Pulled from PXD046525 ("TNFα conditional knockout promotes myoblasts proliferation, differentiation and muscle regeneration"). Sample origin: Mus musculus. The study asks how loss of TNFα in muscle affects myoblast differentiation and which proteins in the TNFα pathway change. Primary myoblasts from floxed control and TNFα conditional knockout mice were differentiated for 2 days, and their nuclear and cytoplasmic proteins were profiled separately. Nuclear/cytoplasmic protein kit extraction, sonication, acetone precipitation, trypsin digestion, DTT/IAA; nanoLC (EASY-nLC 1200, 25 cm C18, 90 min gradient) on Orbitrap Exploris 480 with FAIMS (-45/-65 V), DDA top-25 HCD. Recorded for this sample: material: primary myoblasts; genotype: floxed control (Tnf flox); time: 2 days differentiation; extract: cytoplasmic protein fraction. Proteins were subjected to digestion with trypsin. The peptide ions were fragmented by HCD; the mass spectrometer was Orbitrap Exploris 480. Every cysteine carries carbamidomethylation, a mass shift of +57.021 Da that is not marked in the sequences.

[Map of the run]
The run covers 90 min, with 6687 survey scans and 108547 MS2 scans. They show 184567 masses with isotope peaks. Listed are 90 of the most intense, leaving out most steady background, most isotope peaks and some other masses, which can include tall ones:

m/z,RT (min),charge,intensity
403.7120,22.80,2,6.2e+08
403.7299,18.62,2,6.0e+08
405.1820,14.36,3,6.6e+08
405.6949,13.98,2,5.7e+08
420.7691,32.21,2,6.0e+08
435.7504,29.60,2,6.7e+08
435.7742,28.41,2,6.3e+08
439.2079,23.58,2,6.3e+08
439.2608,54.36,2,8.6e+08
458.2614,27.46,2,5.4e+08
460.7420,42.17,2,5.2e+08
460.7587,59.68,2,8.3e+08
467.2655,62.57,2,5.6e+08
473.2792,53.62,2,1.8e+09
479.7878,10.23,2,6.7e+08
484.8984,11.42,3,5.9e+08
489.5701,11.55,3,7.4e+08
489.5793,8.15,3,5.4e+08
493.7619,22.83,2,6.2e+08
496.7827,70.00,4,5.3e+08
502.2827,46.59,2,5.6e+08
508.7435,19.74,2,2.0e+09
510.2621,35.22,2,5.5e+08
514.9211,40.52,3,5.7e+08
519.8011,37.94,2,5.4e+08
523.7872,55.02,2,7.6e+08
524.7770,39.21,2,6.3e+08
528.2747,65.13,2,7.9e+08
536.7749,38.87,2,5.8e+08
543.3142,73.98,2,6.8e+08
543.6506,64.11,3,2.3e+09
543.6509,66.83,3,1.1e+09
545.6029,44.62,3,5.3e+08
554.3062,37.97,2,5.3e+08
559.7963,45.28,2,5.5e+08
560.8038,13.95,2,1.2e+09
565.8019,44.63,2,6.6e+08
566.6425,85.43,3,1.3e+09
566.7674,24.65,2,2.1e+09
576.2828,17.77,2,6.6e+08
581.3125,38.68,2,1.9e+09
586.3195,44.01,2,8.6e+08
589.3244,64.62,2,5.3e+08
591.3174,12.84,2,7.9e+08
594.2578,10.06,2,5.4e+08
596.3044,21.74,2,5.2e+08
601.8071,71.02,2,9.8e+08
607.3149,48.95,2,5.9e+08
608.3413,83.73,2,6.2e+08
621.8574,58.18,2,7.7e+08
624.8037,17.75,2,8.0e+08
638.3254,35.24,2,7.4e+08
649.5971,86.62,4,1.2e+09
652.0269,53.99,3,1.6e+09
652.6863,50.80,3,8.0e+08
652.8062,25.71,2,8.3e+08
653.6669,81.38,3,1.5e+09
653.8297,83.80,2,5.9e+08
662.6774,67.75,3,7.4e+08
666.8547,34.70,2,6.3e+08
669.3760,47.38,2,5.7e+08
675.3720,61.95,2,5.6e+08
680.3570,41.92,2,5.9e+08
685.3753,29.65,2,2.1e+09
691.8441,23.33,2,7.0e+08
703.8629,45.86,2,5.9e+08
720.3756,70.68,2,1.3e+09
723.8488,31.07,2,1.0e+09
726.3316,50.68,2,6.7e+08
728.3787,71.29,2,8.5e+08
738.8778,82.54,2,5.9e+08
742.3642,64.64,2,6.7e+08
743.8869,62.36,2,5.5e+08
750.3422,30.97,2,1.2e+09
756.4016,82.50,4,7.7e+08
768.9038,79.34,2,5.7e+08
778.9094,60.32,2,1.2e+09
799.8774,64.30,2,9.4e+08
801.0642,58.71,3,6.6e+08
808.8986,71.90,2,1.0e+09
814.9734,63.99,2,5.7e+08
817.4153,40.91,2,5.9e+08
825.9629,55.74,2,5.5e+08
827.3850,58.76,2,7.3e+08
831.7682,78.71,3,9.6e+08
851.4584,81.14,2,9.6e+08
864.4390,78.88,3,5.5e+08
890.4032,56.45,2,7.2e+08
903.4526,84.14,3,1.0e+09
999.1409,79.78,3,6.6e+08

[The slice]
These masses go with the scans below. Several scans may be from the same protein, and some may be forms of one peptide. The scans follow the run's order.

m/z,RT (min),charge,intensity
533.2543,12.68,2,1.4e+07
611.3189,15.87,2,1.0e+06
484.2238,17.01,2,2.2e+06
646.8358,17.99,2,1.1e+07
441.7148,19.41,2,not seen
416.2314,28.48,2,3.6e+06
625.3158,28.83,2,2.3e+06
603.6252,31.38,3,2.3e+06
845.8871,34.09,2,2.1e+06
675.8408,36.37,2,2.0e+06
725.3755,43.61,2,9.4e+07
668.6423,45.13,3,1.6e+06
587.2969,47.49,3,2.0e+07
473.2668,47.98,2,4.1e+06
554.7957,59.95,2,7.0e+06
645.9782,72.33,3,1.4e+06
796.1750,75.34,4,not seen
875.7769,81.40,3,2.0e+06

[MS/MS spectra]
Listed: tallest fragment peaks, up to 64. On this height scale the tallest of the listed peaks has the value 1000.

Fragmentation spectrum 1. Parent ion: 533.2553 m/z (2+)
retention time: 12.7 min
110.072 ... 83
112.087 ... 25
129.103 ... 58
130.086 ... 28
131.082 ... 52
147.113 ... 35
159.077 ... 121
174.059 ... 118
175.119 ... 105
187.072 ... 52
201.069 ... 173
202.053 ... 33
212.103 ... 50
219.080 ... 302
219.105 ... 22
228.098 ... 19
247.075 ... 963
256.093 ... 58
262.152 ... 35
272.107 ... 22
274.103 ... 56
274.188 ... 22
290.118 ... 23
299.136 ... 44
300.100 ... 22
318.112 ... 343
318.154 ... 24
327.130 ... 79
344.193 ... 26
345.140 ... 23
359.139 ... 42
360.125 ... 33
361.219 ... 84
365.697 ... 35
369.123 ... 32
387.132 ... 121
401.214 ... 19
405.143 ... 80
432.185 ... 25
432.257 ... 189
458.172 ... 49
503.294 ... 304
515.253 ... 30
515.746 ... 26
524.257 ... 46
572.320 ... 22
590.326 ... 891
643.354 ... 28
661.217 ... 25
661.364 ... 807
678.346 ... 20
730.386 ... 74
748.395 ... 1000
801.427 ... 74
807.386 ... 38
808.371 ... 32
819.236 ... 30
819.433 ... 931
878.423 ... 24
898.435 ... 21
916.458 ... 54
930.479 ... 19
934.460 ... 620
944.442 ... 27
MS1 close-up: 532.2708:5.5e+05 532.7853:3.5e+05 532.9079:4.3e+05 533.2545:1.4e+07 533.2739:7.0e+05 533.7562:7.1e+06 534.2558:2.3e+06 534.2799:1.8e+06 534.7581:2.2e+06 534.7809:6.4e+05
Match: MDASASAASVR
Confidence in the match: confident
Protein: Aflatoxin B1 aldehyde reductase member 2 (Akr7a2, Q8CG76)
Ions assigned: 175.12 is y1 | 274.19 is y2 | 361.22 is y3 | 432.26 is y4 | 503.29 is y5 | 590.33 is y6 | 661.36 is y7 | 748.40 is y8 | 819.43 is y9 | 934.46 is y10 | 247.08 is b2 | 318.11 is b3 | 405.14 is b4 | 344.19 is y3-NH3 | 572.32 is y6-H2O | 643.35 is y7-H2O | 730.39 is y8-H2O | 365.70 is y8-H2O^2 | 801.43 is y9-H2O | 401.21 is y9-H2O^2 | 300.10 is b3-H2O | 387.13 is b4-H2O | 458.17 is b5-H2O | 219.08 is a2 | 290.12 is a3 | 131.08 is int AS-CO | 159.08 is int AS | 187.07 is int DA | 256.09 is int DAS-H2O | 274.10 is int DAS | 345.14 is int DASA | 112.09 is R-NH3 immonium

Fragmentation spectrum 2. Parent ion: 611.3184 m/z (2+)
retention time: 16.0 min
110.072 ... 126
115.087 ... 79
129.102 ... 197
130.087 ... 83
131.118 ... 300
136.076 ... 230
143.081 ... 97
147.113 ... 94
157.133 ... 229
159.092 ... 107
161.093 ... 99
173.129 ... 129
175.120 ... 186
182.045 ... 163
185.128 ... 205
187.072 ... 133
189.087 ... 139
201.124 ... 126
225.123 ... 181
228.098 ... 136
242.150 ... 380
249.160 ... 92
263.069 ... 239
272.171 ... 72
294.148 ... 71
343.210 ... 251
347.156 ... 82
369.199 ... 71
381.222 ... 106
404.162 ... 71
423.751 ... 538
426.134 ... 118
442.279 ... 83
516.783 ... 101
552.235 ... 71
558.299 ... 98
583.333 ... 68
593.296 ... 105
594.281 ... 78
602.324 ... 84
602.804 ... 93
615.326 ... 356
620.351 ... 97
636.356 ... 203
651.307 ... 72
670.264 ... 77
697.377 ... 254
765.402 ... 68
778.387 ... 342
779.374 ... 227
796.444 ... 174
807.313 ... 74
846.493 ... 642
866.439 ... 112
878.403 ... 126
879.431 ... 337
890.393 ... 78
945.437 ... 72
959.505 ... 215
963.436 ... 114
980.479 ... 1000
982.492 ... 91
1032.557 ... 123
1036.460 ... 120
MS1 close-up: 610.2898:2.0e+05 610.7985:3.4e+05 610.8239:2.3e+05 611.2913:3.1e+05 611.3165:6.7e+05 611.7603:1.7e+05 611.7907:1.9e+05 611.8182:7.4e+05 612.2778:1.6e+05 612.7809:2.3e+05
Match: LQTTYGTNAPR
Confidence in the match: confident
Protein: Aflatoxin B1 aldehyde reductase member 2 (Akr7a2, Q8CG76)
Ions assigned: 175.12 is y1 | 272.17 is y2 | 343.21 is y3 | 558.30 is y5 | 615.33 is y6 | 778.39 is y7 | 980.48 is y9 | 242.15 is b2 | 879.43 is b8 | 963.44 is y9-NH3 | 225.12 is b2-NH3 | 602.80 is parent-NH3^2 | 136.08 is Y immonium

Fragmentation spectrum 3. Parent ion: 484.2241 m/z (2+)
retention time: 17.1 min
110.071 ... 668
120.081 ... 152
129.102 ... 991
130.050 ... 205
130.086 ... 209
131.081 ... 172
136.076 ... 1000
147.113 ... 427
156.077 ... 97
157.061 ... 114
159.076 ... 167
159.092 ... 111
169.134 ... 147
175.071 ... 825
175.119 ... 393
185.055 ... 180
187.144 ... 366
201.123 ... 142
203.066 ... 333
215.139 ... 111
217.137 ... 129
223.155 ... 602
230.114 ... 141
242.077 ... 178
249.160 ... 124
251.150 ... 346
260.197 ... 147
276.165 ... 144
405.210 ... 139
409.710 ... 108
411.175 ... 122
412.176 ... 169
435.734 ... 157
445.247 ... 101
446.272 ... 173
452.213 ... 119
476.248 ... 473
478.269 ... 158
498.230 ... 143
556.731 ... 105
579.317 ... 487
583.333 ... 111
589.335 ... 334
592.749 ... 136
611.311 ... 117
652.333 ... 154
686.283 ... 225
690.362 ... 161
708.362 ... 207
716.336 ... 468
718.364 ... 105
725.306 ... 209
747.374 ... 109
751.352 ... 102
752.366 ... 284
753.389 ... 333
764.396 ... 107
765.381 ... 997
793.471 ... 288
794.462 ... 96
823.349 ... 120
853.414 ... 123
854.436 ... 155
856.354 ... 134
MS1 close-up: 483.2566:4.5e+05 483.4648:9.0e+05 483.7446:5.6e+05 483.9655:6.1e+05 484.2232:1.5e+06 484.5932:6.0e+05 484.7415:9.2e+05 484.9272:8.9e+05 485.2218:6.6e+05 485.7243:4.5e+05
Match: DSGETSMLK
Confidence in the match: confident
Protein: Dudulin (Steap1, Q924Z2)
Ions assigned: 147.11 is y1 | 260.20 is y2 | 478.27 is y4 | 579.32 is y5 | 708.36 is y6 | 765.38 is y7 | 203.07 is b2 | 129.10 is y1-H2O | 130.09 is y1-NH3 | 747.37 is y7-H2O | 185.06 is b2-H2O | 242.08 is b3-H2O | 175.07 is a2

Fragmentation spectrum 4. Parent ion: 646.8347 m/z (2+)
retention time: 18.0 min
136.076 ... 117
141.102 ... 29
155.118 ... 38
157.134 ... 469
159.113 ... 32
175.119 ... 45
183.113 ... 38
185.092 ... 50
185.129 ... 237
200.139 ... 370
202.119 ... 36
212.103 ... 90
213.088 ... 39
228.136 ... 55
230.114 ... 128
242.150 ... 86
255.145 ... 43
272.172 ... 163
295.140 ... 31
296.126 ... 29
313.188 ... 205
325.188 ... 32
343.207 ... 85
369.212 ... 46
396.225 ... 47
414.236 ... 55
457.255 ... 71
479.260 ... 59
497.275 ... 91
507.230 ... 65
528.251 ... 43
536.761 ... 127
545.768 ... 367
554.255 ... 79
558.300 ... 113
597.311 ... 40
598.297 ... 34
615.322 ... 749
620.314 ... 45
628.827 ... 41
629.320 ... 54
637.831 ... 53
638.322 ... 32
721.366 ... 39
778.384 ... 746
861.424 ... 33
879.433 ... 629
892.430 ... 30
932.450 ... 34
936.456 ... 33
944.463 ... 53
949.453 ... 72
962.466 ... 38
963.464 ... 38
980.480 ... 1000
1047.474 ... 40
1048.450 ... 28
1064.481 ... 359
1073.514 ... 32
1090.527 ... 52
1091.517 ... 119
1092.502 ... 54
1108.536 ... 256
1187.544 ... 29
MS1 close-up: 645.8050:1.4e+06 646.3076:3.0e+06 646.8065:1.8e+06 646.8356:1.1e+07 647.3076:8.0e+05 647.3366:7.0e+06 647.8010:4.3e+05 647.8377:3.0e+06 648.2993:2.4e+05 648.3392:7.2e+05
Compared with scan 2, the neutral mass is about 71.03 Da heavier. Shared peaks include scan 2's y1, y2, y3, y5, y6, y7 and y9. Shifted by that mass: that scan's b2 to 313.19 (b3 here).
Match: ALQTTYGTNAPR
Confidence in the match: confident
Protein: Aflatoxin B1 aldehyde reductase member 2 (Akr7a2, Q8CG76)
Ions assigned: 175.12 is y1 | 272.17 is y2 | 343.21 is y3 | 457.26 is y4 | 558.30 is y5 | 615.32 is y6 | 778.38 is y7 | 879.43 is y8 | 980.48 is y9 | 1108.54 is y10 | 185.13 is b2 | 313.19 is b3 | 414.24 is b4 | 255.15 is y2-NH3 | 597.31 is y6-H2O | 598.30 is y6-NH3 | 861.42 is y8-H2O | 962.47 is y9-H2O | 1090.53 is y10-H2O | 1091.52 is y10-NH3 | 545.77 is y10-H2O^2 | 396.23 is b4-H2O | 497.28 is b5-H2O | 932.45 is b9-H2O | 157.13 is a2 | 637.83 is parent-H2O^2 | 638.32 is parent-NH3^2 | 202.12 is int QT-CO | 212.10 is int QT-H2O | 230.11 is int QT | 242.15 is int LQ | 136.08 is Y immonium | 963.46 is y9-H2O M+1

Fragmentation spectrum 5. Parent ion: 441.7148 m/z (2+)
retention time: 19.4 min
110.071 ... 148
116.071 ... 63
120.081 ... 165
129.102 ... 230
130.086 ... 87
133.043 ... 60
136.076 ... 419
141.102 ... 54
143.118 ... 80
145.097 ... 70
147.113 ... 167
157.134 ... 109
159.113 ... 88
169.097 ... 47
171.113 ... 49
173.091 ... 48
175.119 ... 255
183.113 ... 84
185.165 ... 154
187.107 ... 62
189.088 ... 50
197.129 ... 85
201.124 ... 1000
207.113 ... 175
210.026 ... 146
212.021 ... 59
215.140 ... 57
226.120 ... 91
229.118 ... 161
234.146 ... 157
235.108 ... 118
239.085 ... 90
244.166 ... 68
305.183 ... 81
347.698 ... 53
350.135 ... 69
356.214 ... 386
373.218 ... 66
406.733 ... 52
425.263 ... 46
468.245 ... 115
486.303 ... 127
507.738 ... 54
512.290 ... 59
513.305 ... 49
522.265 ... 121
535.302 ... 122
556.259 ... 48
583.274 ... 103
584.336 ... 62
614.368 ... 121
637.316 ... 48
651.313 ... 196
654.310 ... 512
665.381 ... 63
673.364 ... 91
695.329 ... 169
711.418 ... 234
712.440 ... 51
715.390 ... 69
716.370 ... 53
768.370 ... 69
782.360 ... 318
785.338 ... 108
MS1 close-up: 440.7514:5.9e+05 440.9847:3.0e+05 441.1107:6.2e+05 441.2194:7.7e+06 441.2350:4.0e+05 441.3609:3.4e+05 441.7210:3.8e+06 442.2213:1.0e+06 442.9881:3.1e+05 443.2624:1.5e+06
Match: DLADYASK
Confidence in the match: confident
Protein: Ubiquitin conjugation factor E4 (Ube4a, G3X9Y5)
Ions assigned: 147.11 is y1 | 234.15 is y2 | 305.18 is y3 | 468.25 is y4 | 583.27 is y5 | 654.31 is y6 | 229.12 is b2 | 129.10 is y1-H2O | 130.09 is y1-NH3 | 201.12 is a2 | 350.14 is int ADY | 136.08 is Y immonium

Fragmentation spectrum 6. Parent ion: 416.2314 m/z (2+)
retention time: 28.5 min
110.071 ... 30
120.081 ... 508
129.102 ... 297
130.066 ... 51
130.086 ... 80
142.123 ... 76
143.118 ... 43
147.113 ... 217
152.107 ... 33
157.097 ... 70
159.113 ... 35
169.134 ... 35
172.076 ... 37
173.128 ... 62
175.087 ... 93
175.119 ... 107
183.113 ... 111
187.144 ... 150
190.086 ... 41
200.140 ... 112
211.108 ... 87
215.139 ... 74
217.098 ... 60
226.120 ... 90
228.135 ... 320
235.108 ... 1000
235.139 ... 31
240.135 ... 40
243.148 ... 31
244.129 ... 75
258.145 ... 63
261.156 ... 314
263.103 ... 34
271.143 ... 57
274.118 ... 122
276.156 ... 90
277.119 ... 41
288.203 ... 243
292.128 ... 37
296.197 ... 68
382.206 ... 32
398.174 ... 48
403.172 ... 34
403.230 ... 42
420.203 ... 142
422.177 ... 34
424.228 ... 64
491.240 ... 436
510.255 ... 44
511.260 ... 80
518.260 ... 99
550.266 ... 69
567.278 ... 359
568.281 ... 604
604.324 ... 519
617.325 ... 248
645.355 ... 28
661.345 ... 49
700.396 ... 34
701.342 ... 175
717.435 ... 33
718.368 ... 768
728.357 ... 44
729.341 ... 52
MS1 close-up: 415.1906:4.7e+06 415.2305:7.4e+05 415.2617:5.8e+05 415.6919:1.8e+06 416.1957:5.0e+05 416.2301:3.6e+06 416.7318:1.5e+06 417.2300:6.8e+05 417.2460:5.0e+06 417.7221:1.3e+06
Match: INIANMR
Confidence in the match: fairly confident
Protein: Adaptin ear-binding coat-associated protein 2 (Necap2, Q9D1J1)
Ions assigned: 175.12 is y1 | 420.20 is y3 | 491.24 is y4 | 604.32 is y5 | 718.37 is y6 | 228.14 is b2 | 403.17 is y3-NH3 | 701.34 is y6-NH3 | 211.11 is b2-NH3 | 200.14 is a2

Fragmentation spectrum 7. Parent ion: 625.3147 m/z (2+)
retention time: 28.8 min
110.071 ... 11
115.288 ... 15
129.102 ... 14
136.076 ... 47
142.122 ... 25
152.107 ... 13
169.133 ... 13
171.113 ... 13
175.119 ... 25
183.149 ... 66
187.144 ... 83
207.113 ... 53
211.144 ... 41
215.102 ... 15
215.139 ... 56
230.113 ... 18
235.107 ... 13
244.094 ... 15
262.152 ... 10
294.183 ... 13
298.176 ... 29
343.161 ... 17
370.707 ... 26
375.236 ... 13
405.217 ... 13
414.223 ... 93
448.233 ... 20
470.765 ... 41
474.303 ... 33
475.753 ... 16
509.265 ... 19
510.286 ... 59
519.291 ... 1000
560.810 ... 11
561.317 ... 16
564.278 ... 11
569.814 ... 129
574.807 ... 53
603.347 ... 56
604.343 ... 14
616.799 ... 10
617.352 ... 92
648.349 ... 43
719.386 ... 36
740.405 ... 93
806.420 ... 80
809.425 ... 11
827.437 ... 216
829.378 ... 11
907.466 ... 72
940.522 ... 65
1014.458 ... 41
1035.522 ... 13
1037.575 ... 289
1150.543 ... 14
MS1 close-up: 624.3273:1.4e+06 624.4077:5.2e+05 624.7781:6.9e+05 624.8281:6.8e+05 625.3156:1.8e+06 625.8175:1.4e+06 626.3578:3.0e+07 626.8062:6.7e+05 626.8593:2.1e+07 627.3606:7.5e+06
Match: VDQTSASILCR
Confidence in the match: fairly confident
Protein: Elongator complex protein 5 (Elp5, Q99L85)
Ions assigned: 175.12 is y1 | 448.23 is y3 | 561.32 is y4 | 648.35 is y5 | 719.39 is y6 | 806.42 is y7 | 907.47 is y8 | 1035.52 is y9 | 1150.54 is y10 | 215.10 is b2 | 343.16 is b3 | 509.27 is y9-H2O^2 | 616.80 is parent-NH3^2

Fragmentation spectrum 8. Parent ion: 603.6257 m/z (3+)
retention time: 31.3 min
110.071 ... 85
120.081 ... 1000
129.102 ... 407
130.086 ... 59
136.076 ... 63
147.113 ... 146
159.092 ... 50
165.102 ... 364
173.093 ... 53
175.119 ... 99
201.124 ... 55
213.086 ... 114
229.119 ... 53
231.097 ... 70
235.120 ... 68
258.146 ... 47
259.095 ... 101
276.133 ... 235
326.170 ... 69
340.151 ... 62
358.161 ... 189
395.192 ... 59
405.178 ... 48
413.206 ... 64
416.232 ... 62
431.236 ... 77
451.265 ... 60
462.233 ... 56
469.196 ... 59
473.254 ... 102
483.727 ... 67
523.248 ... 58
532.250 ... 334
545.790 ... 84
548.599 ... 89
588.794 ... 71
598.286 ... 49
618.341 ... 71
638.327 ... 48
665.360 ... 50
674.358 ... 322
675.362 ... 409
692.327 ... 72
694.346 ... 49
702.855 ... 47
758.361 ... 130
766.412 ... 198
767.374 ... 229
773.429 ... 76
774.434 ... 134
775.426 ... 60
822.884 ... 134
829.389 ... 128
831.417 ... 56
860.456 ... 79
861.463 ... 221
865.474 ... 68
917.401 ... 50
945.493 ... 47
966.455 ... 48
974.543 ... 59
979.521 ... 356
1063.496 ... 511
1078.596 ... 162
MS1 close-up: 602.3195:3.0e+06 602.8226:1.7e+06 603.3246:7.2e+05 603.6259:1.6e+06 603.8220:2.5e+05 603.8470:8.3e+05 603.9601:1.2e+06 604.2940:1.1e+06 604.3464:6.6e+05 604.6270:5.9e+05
Match: FQEEVIPHHTEWEK
Confidence in the match: confident
Protein: Long-chain specific acyl-CoA dehydrogenase, mitochondrial (Acadl, P51174)
Ions assigned: 147.11 is y1 | 462.23 is y3 | 692.33 is y5 | 829.39 is y6 | 966.46 is y7 | 483.73 is y7^2 | 1063.50 is y8 | 532.25 is y8^2 | 588.79 is y9^2 | 638.33 is y10^2 | 702.86 is y11^2 | 276.13 is b2 | 405.18 is b3 | 767.37 is b12^2 | 129.10 is y1-H2O | 130.09 is y1-NH3 | 258.15 is y2-H2O | 523.25 is y8-H2O^2 | 694.35 is y11-NH3^2 | 758.36 is b12-H2O^2 | 822.88 is b13-H2O^2 | 201.12 is int EV-CO | 213.09 is int TE-H2O | 229.12 is int EV | 231.10 is int TE | 235.12 is int PH | 259.10 is int EE | 340.15 is int EEV-H2O | 358.16 is int EEV | 110.07 is H immonium | 120.08 is F immonium | 159.09 is W immonium

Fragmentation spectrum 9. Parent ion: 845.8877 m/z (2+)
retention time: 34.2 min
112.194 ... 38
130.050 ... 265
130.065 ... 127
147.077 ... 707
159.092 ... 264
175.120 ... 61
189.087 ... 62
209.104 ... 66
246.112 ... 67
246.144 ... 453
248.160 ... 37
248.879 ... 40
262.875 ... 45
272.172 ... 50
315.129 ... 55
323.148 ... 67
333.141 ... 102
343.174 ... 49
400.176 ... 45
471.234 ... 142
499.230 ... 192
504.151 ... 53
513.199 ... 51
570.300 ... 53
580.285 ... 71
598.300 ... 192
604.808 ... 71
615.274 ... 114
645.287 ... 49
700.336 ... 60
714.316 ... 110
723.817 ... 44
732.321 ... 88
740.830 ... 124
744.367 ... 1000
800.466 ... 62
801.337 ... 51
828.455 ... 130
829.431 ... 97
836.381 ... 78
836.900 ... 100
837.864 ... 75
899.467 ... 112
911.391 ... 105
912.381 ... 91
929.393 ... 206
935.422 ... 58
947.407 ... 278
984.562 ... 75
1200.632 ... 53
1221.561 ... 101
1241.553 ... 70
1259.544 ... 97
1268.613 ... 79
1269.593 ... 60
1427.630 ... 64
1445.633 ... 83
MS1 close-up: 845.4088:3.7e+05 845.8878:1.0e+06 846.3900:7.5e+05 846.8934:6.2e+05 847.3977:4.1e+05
Match: STGSPSSQSQPGTGWVQ
Confidence in the match: confident
Protein: Adaptin ear-binding coat-associated protein 2 (Necap2, Q9D1J1)
Ions assigned: 147.08 is y1 | 246.14 is y2 | 744.37 is y7 | 189.09 is b2 | 246.11 is b3 | 333.14 is b4 | 732.32 is b8 | 947.41 is b10 | 1259.54 is b14 | 1445.63 is b15 | 130.05 is y1-NH3 | 471.23 is y4-H2O | 315.13 is b4-H2O | 714.32 is b8-H2O | 801.34 is b9-H2O | 929.39 is b10-H2O | 1241.55 is b14-H2O | 1427.63 is b15-H2O | 499.23 is int PGTGW | 598.30 is int PGTGWV | 615.27 is int PSSQSQ | 159.09 is W immonium

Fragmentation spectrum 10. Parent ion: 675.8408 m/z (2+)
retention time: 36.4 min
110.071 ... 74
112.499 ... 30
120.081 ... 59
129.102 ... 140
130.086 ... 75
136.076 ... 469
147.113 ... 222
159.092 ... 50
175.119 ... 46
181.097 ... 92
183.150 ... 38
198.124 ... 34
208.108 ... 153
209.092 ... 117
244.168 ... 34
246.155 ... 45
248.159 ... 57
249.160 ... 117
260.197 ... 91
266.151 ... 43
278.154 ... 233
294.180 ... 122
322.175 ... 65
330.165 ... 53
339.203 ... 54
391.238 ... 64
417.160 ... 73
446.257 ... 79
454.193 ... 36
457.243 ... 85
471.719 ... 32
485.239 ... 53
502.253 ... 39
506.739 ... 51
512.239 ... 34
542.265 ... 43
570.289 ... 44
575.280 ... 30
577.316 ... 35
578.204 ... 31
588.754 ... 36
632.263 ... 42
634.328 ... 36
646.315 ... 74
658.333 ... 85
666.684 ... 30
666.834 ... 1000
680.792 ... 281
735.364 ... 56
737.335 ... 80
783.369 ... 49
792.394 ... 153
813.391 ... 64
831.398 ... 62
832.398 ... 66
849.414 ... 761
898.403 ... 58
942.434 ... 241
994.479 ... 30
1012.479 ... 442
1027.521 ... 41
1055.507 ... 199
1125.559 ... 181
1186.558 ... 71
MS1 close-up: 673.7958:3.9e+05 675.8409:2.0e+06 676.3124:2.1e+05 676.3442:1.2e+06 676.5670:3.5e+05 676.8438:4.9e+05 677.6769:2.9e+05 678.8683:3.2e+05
Match: QPIYGGTNEIMK
Confidence in the match: confident
Protein: Long-chain specific acyl-CoA dehydrogenase, mitochondrial (Acadl, P51174)
Ions assigned: 147.11 is y1 | 278.15 is y2 | 391.24 is y3 | 634.33 is y5 | 735.36 is y6 | 792.39 is y7 | 849.41 is y8 | 1012.48 is y9 | 506.74 is y9^2 | 1125.56 is y10 | 339.20 is b3 | 831.40 is b8 | 129.10 is y1-H2O | 130.09 is y1-NH3 | 208.11 is b2-H2O | 209.09 is b2-NH3 | 322.18 is b3-NH3 | 485.24 is b4-NH3 | 542.27 is b5-NH3 | 813.39 is b8-H2O | 942.43 is b9-H2O | 1186.56 is b11-H2O | 198.12 is a2 | 666.83 is parent-H2O^2 | 136.08 is Y immonium | 832.40 is b8 M+1

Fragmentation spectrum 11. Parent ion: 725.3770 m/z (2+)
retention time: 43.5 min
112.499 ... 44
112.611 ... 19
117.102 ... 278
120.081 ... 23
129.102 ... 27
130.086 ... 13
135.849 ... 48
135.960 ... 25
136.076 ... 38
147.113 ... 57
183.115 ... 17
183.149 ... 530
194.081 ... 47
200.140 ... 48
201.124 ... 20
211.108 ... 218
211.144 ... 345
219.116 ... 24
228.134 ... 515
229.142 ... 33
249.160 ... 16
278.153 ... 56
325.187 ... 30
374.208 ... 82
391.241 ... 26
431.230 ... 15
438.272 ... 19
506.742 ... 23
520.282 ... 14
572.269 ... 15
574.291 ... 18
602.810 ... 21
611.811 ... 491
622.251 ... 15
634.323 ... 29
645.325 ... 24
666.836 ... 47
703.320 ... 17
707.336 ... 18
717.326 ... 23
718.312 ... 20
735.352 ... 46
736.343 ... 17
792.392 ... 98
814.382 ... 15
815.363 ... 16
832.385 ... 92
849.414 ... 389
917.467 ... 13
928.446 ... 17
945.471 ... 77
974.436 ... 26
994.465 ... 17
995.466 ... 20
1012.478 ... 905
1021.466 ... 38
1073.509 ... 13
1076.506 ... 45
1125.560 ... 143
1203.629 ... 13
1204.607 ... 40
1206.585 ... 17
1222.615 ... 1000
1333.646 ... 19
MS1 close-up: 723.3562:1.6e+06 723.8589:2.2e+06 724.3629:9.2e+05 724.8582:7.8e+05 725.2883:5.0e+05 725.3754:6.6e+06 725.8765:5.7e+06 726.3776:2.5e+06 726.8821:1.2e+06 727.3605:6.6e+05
Compared with scan 10, this peptide measures about 99.07 Da heavier. Recurring here: scan 10's y2, y3, y5, y7, y8, y9, y9^2 and y10. Moved by the same mass: that scan's b3 to 438.27 (b4 here).
Match: VQPIYGGTNEIMK
Confidence in the match: confident
Protein: Long-chain specific acyl-CoA dehydrogenase, mitochondrial (Acadl, P51174)
Ions assigned: 147.11 is y1 | 278.15 is y2 | 391.24 is y3 | 520.28 is y4 | 634.32 is y5 | 792.39 is y7 | 849.41 is y8 | 1012.48 is y9 | 506.74 is y9^2 | 1125.56 is y10 | 1222.62 is y11 | 611.81 is y11^2 | 228.13 is b2 | 325.19 is b3 | 438.27 is b4 | 129.10 is y1-H2O | 130.09 is y1-NH3 | 374.21 is y3-NH3 | 832.39 is y8-NH3 | 994.47 is y9-H2O | 1204.61 is y11-H2O | 602.81 is y11-H2O^2 | 1333.65 is y12-NH3 | 666.84 is y12-H2O^2 | 211.11 is b2-NH3 | 200.14 is a2 | 183.15 is int PI-CO | 211.14 is int PI | 431.23 is int PIYG | 136.08 is Y immonium | 995.47 is y9-H2O M+1

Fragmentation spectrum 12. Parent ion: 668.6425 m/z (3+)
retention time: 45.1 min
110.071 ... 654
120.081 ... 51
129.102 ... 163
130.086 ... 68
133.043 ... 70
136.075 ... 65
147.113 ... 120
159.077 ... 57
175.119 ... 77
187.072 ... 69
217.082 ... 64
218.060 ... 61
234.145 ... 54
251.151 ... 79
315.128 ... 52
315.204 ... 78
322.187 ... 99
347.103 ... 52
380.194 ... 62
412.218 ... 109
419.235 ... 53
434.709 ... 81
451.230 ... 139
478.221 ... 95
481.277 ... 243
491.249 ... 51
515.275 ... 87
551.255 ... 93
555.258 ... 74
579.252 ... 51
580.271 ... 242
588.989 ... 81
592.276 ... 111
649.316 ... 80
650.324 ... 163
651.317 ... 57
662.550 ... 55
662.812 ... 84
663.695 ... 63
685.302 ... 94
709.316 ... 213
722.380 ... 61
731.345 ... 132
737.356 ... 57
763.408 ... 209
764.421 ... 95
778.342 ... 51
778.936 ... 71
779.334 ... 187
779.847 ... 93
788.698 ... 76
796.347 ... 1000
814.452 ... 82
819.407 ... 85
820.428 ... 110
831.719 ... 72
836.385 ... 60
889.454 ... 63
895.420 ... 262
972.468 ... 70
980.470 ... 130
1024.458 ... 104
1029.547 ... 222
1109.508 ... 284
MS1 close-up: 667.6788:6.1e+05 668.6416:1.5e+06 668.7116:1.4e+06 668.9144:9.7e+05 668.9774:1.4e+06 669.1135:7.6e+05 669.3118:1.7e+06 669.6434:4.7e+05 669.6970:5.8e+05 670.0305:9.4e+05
Match: GEQVHVLGCEVSEEEFR
Confidence in the match: confident
Protein: Elongator complex protein 5 (Elp5, Q99L85)
Ions assigned: 175.12 is y1 | 322.19 is y2 | 451.23 is y3 | 580.27 is y4 | 709.32 is y5 | 796.35 is y6 | 895.42 is y7 | 1024.46 is y8 | 187.07 is b2 | 315.13 is b3 | 551.26 is b5 | 650.32 is b6 | 763.41 is b7 | 820.43 is b8 | 980.47 is b9 | 1109.51 is b10 | 555.26 is b10^2 | 778.34 is y6-H2O | 779.33 is y6-NH3 | 836.39 is y14-H2O^2 | 159.08 is a2 | 217.08 is int SE | 218.06 is int GC | 347.10 is int GCE | 110.07 is H immonium | 120.08 is F immonium | 133.04 is C(cam) immonium

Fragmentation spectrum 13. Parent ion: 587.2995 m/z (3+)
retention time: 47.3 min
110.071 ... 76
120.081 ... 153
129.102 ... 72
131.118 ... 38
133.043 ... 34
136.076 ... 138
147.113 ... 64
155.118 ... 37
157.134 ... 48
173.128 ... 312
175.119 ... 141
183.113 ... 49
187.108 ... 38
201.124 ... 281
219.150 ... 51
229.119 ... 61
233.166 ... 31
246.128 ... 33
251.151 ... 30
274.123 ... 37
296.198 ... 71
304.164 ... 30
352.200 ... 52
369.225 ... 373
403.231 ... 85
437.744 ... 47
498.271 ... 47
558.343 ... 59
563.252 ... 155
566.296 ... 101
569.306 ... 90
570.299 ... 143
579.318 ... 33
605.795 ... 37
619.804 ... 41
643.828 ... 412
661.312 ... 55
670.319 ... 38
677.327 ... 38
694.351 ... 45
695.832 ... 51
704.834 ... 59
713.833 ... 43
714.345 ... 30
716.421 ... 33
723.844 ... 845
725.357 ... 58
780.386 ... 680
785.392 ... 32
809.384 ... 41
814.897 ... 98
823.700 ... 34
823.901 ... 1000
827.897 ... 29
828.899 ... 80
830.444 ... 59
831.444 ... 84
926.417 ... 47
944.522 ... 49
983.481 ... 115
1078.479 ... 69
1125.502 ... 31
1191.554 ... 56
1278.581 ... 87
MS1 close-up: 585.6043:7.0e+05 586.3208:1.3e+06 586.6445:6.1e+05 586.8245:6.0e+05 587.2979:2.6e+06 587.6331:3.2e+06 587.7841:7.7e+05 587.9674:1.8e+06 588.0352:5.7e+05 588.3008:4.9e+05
Match: LSLCFRPTSEAEPPR
Confidence in the match: confident
Protein: Fasciculation and elongation protein zeta-2 (Fez2, Q6TYB5)
Ions assigned: 175.12 is y1 | 369.23 is y3 | 498.27 is y4 | 569.31 is y5 | 983.48 is y9 | 570.30 is y10^2 | 643.83 is y11^2 | 723.84 is y12^2 | 780.39 is y13^2 | 823.90 is y14^2 | 201.12 is b2 | 352.20 is y3-NH3 | 814.90 is y14-H2O^2 | 183.11 is b2-H2O | 296.20 is b3-H2O | 173.13 is a2 | 246.13 is int LC-CO | 274.12 is int LC | 120.08 is F immonium | 133.04 is C(cam) immonium

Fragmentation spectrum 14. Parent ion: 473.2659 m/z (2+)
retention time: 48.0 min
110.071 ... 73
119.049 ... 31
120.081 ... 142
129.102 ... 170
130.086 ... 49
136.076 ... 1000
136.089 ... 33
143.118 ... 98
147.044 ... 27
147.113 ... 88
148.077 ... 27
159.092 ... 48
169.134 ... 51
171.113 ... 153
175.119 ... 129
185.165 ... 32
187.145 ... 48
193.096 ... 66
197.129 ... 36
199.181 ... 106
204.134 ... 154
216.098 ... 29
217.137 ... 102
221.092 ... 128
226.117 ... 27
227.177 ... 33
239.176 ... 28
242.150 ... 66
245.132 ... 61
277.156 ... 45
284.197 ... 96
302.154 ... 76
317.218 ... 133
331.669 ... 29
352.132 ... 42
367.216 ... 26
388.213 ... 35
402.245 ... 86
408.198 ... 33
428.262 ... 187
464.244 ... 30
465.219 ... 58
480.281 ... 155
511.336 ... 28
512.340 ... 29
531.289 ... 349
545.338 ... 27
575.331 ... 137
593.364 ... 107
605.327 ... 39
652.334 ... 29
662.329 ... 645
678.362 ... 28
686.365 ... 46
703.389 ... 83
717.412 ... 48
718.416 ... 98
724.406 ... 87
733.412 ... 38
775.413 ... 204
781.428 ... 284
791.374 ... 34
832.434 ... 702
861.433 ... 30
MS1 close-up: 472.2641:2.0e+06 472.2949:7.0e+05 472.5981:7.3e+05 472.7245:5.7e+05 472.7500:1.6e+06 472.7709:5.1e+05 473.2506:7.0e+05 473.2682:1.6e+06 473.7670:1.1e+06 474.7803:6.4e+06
Match: LGLMENLR
Confidence in the match: confident
Protein: Unconventional myosin-Ic (Myo1c, Q9WTI7)
Ions assigned: 175.12 is y1 | 402.25 is y3 | 531.29 is y4 | 662.33 is y5 | 331.67 is y5^2 | 775.41 is y6 | 388.21 is y6^2 | 832.43 is y7 | 171.11 is b2 | 284.20 is b3 | 143.12 is a2 | 302.15 is int GLM

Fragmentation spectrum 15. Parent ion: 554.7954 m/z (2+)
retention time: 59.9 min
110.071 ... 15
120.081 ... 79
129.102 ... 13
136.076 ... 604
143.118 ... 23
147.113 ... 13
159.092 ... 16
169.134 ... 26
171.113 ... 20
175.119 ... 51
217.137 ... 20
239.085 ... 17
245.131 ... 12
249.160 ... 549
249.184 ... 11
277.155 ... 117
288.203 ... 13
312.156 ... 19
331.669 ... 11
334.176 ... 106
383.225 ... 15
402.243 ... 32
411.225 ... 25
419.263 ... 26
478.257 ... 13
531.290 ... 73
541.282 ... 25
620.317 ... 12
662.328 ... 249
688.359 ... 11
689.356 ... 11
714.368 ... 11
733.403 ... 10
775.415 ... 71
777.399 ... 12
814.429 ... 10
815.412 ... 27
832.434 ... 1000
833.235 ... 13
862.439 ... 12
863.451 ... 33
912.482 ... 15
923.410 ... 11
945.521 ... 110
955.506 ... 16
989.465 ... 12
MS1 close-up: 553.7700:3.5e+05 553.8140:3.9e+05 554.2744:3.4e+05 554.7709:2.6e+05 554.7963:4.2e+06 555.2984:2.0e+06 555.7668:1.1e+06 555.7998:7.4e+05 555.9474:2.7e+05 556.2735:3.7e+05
Compared with scan 14, the neutral mass is about 163.06 Da heavier. Shared peaks include scan 14's y1, y3, y4, y5, y5^2, y6 and y7. Moved by the same mass: scan 14's b2 to 334.18 (b3 here).
Match: YLGLMENLR
Confidence in the match: confident
Protein: Unconventional myosin-Ic (Myo1c, Q9WTI7)
Ions assigned: 175.12 is y1 | 288.20 is y2 | 402.24 is y3 | 531.29 is y4 | 662.33 is y5 | 331.67 is y5^2 | 775.42 is y6 | 832.43 is y7 | 945.52 is y8 | 277.16 is b2 | 334.18 is b3 | 814.43 is y7-H2O | 815.41 is y7-NH3 | 249.16 is a2 | 143.12 is int LG-CO | 171.11 is int LG | 217.14 is int LM-CO | 245.13 is int LM | 136.08 is Y immonium

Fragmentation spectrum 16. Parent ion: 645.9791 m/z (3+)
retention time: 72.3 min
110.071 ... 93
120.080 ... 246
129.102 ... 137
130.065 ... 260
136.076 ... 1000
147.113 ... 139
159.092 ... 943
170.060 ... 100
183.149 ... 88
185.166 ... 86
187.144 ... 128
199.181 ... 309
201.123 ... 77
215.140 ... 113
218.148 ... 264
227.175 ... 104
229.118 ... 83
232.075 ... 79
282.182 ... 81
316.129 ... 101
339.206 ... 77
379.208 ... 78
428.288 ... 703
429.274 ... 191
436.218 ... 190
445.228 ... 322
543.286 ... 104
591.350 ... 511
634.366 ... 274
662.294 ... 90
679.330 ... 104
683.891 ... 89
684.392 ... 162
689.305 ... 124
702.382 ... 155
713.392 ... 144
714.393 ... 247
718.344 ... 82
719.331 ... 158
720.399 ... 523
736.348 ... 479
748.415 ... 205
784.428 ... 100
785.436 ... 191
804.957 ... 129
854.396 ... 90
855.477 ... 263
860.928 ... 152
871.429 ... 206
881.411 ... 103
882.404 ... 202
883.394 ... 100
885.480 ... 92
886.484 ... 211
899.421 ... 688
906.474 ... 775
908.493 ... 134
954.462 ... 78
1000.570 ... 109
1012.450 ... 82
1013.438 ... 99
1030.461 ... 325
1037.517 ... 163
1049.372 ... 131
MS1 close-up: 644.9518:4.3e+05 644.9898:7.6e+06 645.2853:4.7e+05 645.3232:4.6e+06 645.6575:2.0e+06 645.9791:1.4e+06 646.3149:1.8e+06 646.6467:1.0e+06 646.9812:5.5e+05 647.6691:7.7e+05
Match: QLHGGWGYMWEYPIAK
Confidence in the match: confident
Protein: Long-chain specific acyl-CoA dehydrogenase, mitochondrial (Acadl, P51174)
Ions assigned: 147.11 is y1 | 218.15 is y2 | 428.29 is y4 | 591.35 is y5 | 720.40 is y6 | 906.47 is y7 | 1037.52 is y8 | 379.21 is b3 | 679.33 is b6 | 736.35 is b7 | 899.42 is b8 | 1030.46 is b9 | 129.10 is y1-H2O | 201.12 is y2-NH3 | 702.38 is y6-H2O | 445.23 is y7-NH3^2 | 662.29 is b6-NH3 | 718.34 is b7-H2O | 719.33 is b7-NH3 | 881.41 is b8-H2O | 882.40 is b8-NH3 | 1012.45 is b9-H2O | 1013.44 is b9-NH3 | 282.18 is int PIA | 316.13 is int WE | 110.07 is H immonium | 136.08 is Y immonium | 159.09 is W immonium

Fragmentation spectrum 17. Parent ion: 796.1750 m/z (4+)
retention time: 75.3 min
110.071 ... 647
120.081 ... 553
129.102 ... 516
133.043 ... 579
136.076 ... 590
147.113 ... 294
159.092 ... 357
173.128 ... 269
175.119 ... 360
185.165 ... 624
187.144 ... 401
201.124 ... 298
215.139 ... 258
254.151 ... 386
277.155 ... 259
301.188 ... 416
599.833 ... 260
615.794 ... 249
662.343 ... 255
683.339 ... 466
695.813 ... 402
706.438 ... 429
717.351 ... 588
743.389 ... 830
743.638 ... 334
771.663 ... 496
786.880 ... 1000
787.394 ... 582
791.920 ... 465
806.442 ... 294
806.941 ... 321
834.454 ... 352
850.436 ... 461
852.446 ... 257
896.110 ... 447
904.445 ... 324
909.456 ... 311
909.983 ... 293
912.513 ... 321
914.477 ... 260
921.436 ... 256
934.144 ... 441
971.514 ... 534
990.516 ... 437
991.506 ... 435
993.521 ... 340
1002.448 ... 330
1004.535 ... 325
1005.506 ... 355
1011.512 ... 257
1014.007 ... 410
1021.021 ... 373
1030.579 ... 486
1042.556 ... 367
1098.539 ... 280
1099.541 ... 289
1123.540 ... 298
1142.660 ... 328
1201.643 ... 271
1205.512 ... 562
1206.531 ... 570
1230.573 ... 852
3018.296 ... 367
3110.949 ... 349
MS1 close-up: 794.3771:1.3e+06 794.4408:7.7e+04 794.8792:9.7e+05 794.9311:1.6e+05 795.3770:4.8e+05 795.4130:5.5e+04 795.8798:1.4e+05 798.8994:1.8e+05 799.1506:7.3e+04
Match: VLGLLHEELHGPGSMGALNTLAHTEVTLSGK
Confidence in the match: fairly confident
Protein: Elongator complex protein 5 (Elp5, Q99L85)
Ions assigned: 147.11 is y1 | 834.45 is y8 | 971.51 is y9 | 1042.56 is y10 | 806.44 is y16^2 | 1021.02 is y21^2 | 850.44 is y25^3 | 896.11 is y26^3 | 990.52 is y29^3 | 599.83 is b11^2 | 1014.01 is b20^2 | 993.52 is b29^3 | 129.10 is y1-H2O | 1005.51 is b20-NH3^2 | 185.17 is a2 | 791.92 is parent-NH3^4 | 110.07 is H immonium | 806.94 is y16^2 M+1

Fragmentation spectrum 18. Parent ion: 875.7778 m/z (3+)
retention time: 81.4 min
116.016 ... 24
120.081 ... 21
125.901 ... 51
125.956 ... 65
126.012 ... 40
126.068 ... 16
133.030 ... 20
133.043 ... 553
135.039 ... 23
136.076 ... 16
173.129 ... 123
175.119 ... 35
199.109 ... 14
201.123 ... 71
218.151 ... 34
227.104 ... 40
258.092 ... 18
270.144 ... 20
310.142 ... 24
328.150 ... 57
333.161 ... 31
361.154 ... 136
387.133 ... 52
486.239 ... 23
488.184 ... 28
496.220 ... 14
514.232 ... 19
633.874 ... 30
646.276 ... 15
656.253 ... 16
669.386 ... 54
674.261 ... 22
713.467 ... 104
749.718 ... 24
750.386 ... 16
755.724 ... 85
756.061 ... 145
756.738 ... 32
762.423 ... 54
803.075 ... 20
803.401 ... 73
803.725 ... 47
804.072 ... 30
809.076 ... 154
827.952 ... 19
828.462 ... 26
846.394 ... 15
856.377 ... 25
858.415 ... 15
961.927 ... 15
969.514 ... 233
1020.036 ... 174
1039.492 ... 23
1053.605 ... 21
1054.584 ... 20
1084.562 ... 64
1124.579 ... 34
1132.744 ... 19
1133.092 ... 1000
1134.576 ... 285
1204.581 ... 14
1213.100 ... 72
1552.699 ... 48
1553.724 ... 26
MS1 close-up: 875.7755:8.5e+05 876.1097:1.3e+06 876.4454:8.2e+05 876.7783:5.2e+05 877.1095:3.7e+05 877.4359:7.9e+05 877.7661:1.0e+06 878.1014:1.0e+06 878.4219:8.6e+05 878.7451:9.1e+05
Match: SLCPETWPMWAGRPQDGVAVLVR
Confidence in the match: confident
Protein: Unconventional myosin-Ic (Myo1c, Q9WTI7)
Ions assigned: 175.12 is y1 | 713.47 is y7 | 1053.61 is y10 | 633.87 is y12^2 | 669.39 is y13^2 | 762.42 is y14^2 | 827.95 is y15^2 | 969.51 is y17^2 | 1020.04 is y18^2 | 1084.56 is y19^2 | 1133.09 is y20^2 | 755.72 is y20^3 | 1213.10 is y21^2 | 201.12 is b2 | 361.15 is b3 | 1124.58 is y20-NH3^2 | 1204.58 is y21-NH3^2 | 173.13 is a2 | 333.16 is a3 | 199.11 is int PE-CO | 227.10 is int PE | 258.09 is int CP | 310.14 is int PET-H2O | 328.15 is int PET | 387.13 is int CPE | 488.18 is int CPET | 514.23 is int PETW | 133.04 is C(cam) immonium | 756.06 is y20^3 M+1

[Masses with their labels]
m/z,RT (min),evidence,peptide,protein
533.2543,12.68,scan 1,MDASASAASVR,Akr7a2
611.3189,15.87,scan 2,LQTTYGTNAPR,Akr7a2
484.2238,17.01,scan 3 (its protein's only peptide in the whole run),DSGETSMLK,Steap1 (rests on one peptide)
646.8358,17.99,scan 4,ALQTTYGTNAPR,Akr7a2
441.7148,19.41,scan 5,DLADYASK,Ube4a
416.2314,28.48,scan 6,INIANMR,Necap2
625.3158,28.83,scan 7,VDQTSASILCR,Elp5
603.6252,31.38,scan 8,FQEEVIPHHTEWEK,Acadl
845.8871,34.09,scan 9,STGSPSSQSQPGTGWVQ,Necap2
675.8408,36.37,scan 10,QPIYGGTNEIMK,Acadl
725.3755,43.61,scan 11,VQPIYGGTNEIMK,Acadl
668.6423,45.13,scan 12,GEQVHVLGCEVSEEEFR,Elp5
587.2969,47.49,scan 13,LSLCFRPTSEAEPPR,Fez2
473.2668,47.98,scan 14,LGLMENLR,Myo1c
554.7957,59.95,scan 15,YLGLMENLR,Myo1c
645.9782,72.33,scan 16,QLHGGWGYMWEYPIAK,Acadl
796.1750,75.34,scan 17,VLGLLHEELHGPGSMGALNTLAHTEVTLSGK,Elp5
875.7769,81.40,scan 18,SLCPETWPMWAGRPQDGVAVLVR,Myo1c

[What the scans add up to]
- Scans 1, 2 and 4: 3 peptides of Aflatoxin B1 aldehyde reductase member 2 (Akr7a2, Q8CG76). These scans cover residues 59-69 and 287-298 of its 367 residues.
- Scans 6 and 9: 2 peptides of Adaptin ear-binding coat-associated protein 2 (Necap2, Q9D1J1). These scans cover residues 160-166 and 249-265 of its 266 residues.
- Scans 7, 12 and 17: 3 peptides of Elongator complex protein 5 (Elp5, Q99L85). These scans cover residues 37-53 and 147-188 of its 300 residues.
- Scans 8, 10, 11 and 16: 4 peptides of Long-chain specific acyl-CoA dehydrogenase, mitochondrial (Acadl, P51174). These scans cover residues 68-81, 385-400 and 407-419 of its 430 residues.
- Scans 14, 15 and 18: 3 peptides of Unconventional myosin-Ic (Myo1c, Q9WTI7). These scans cover residues 648-656 and 677-699 of its 1063 residues.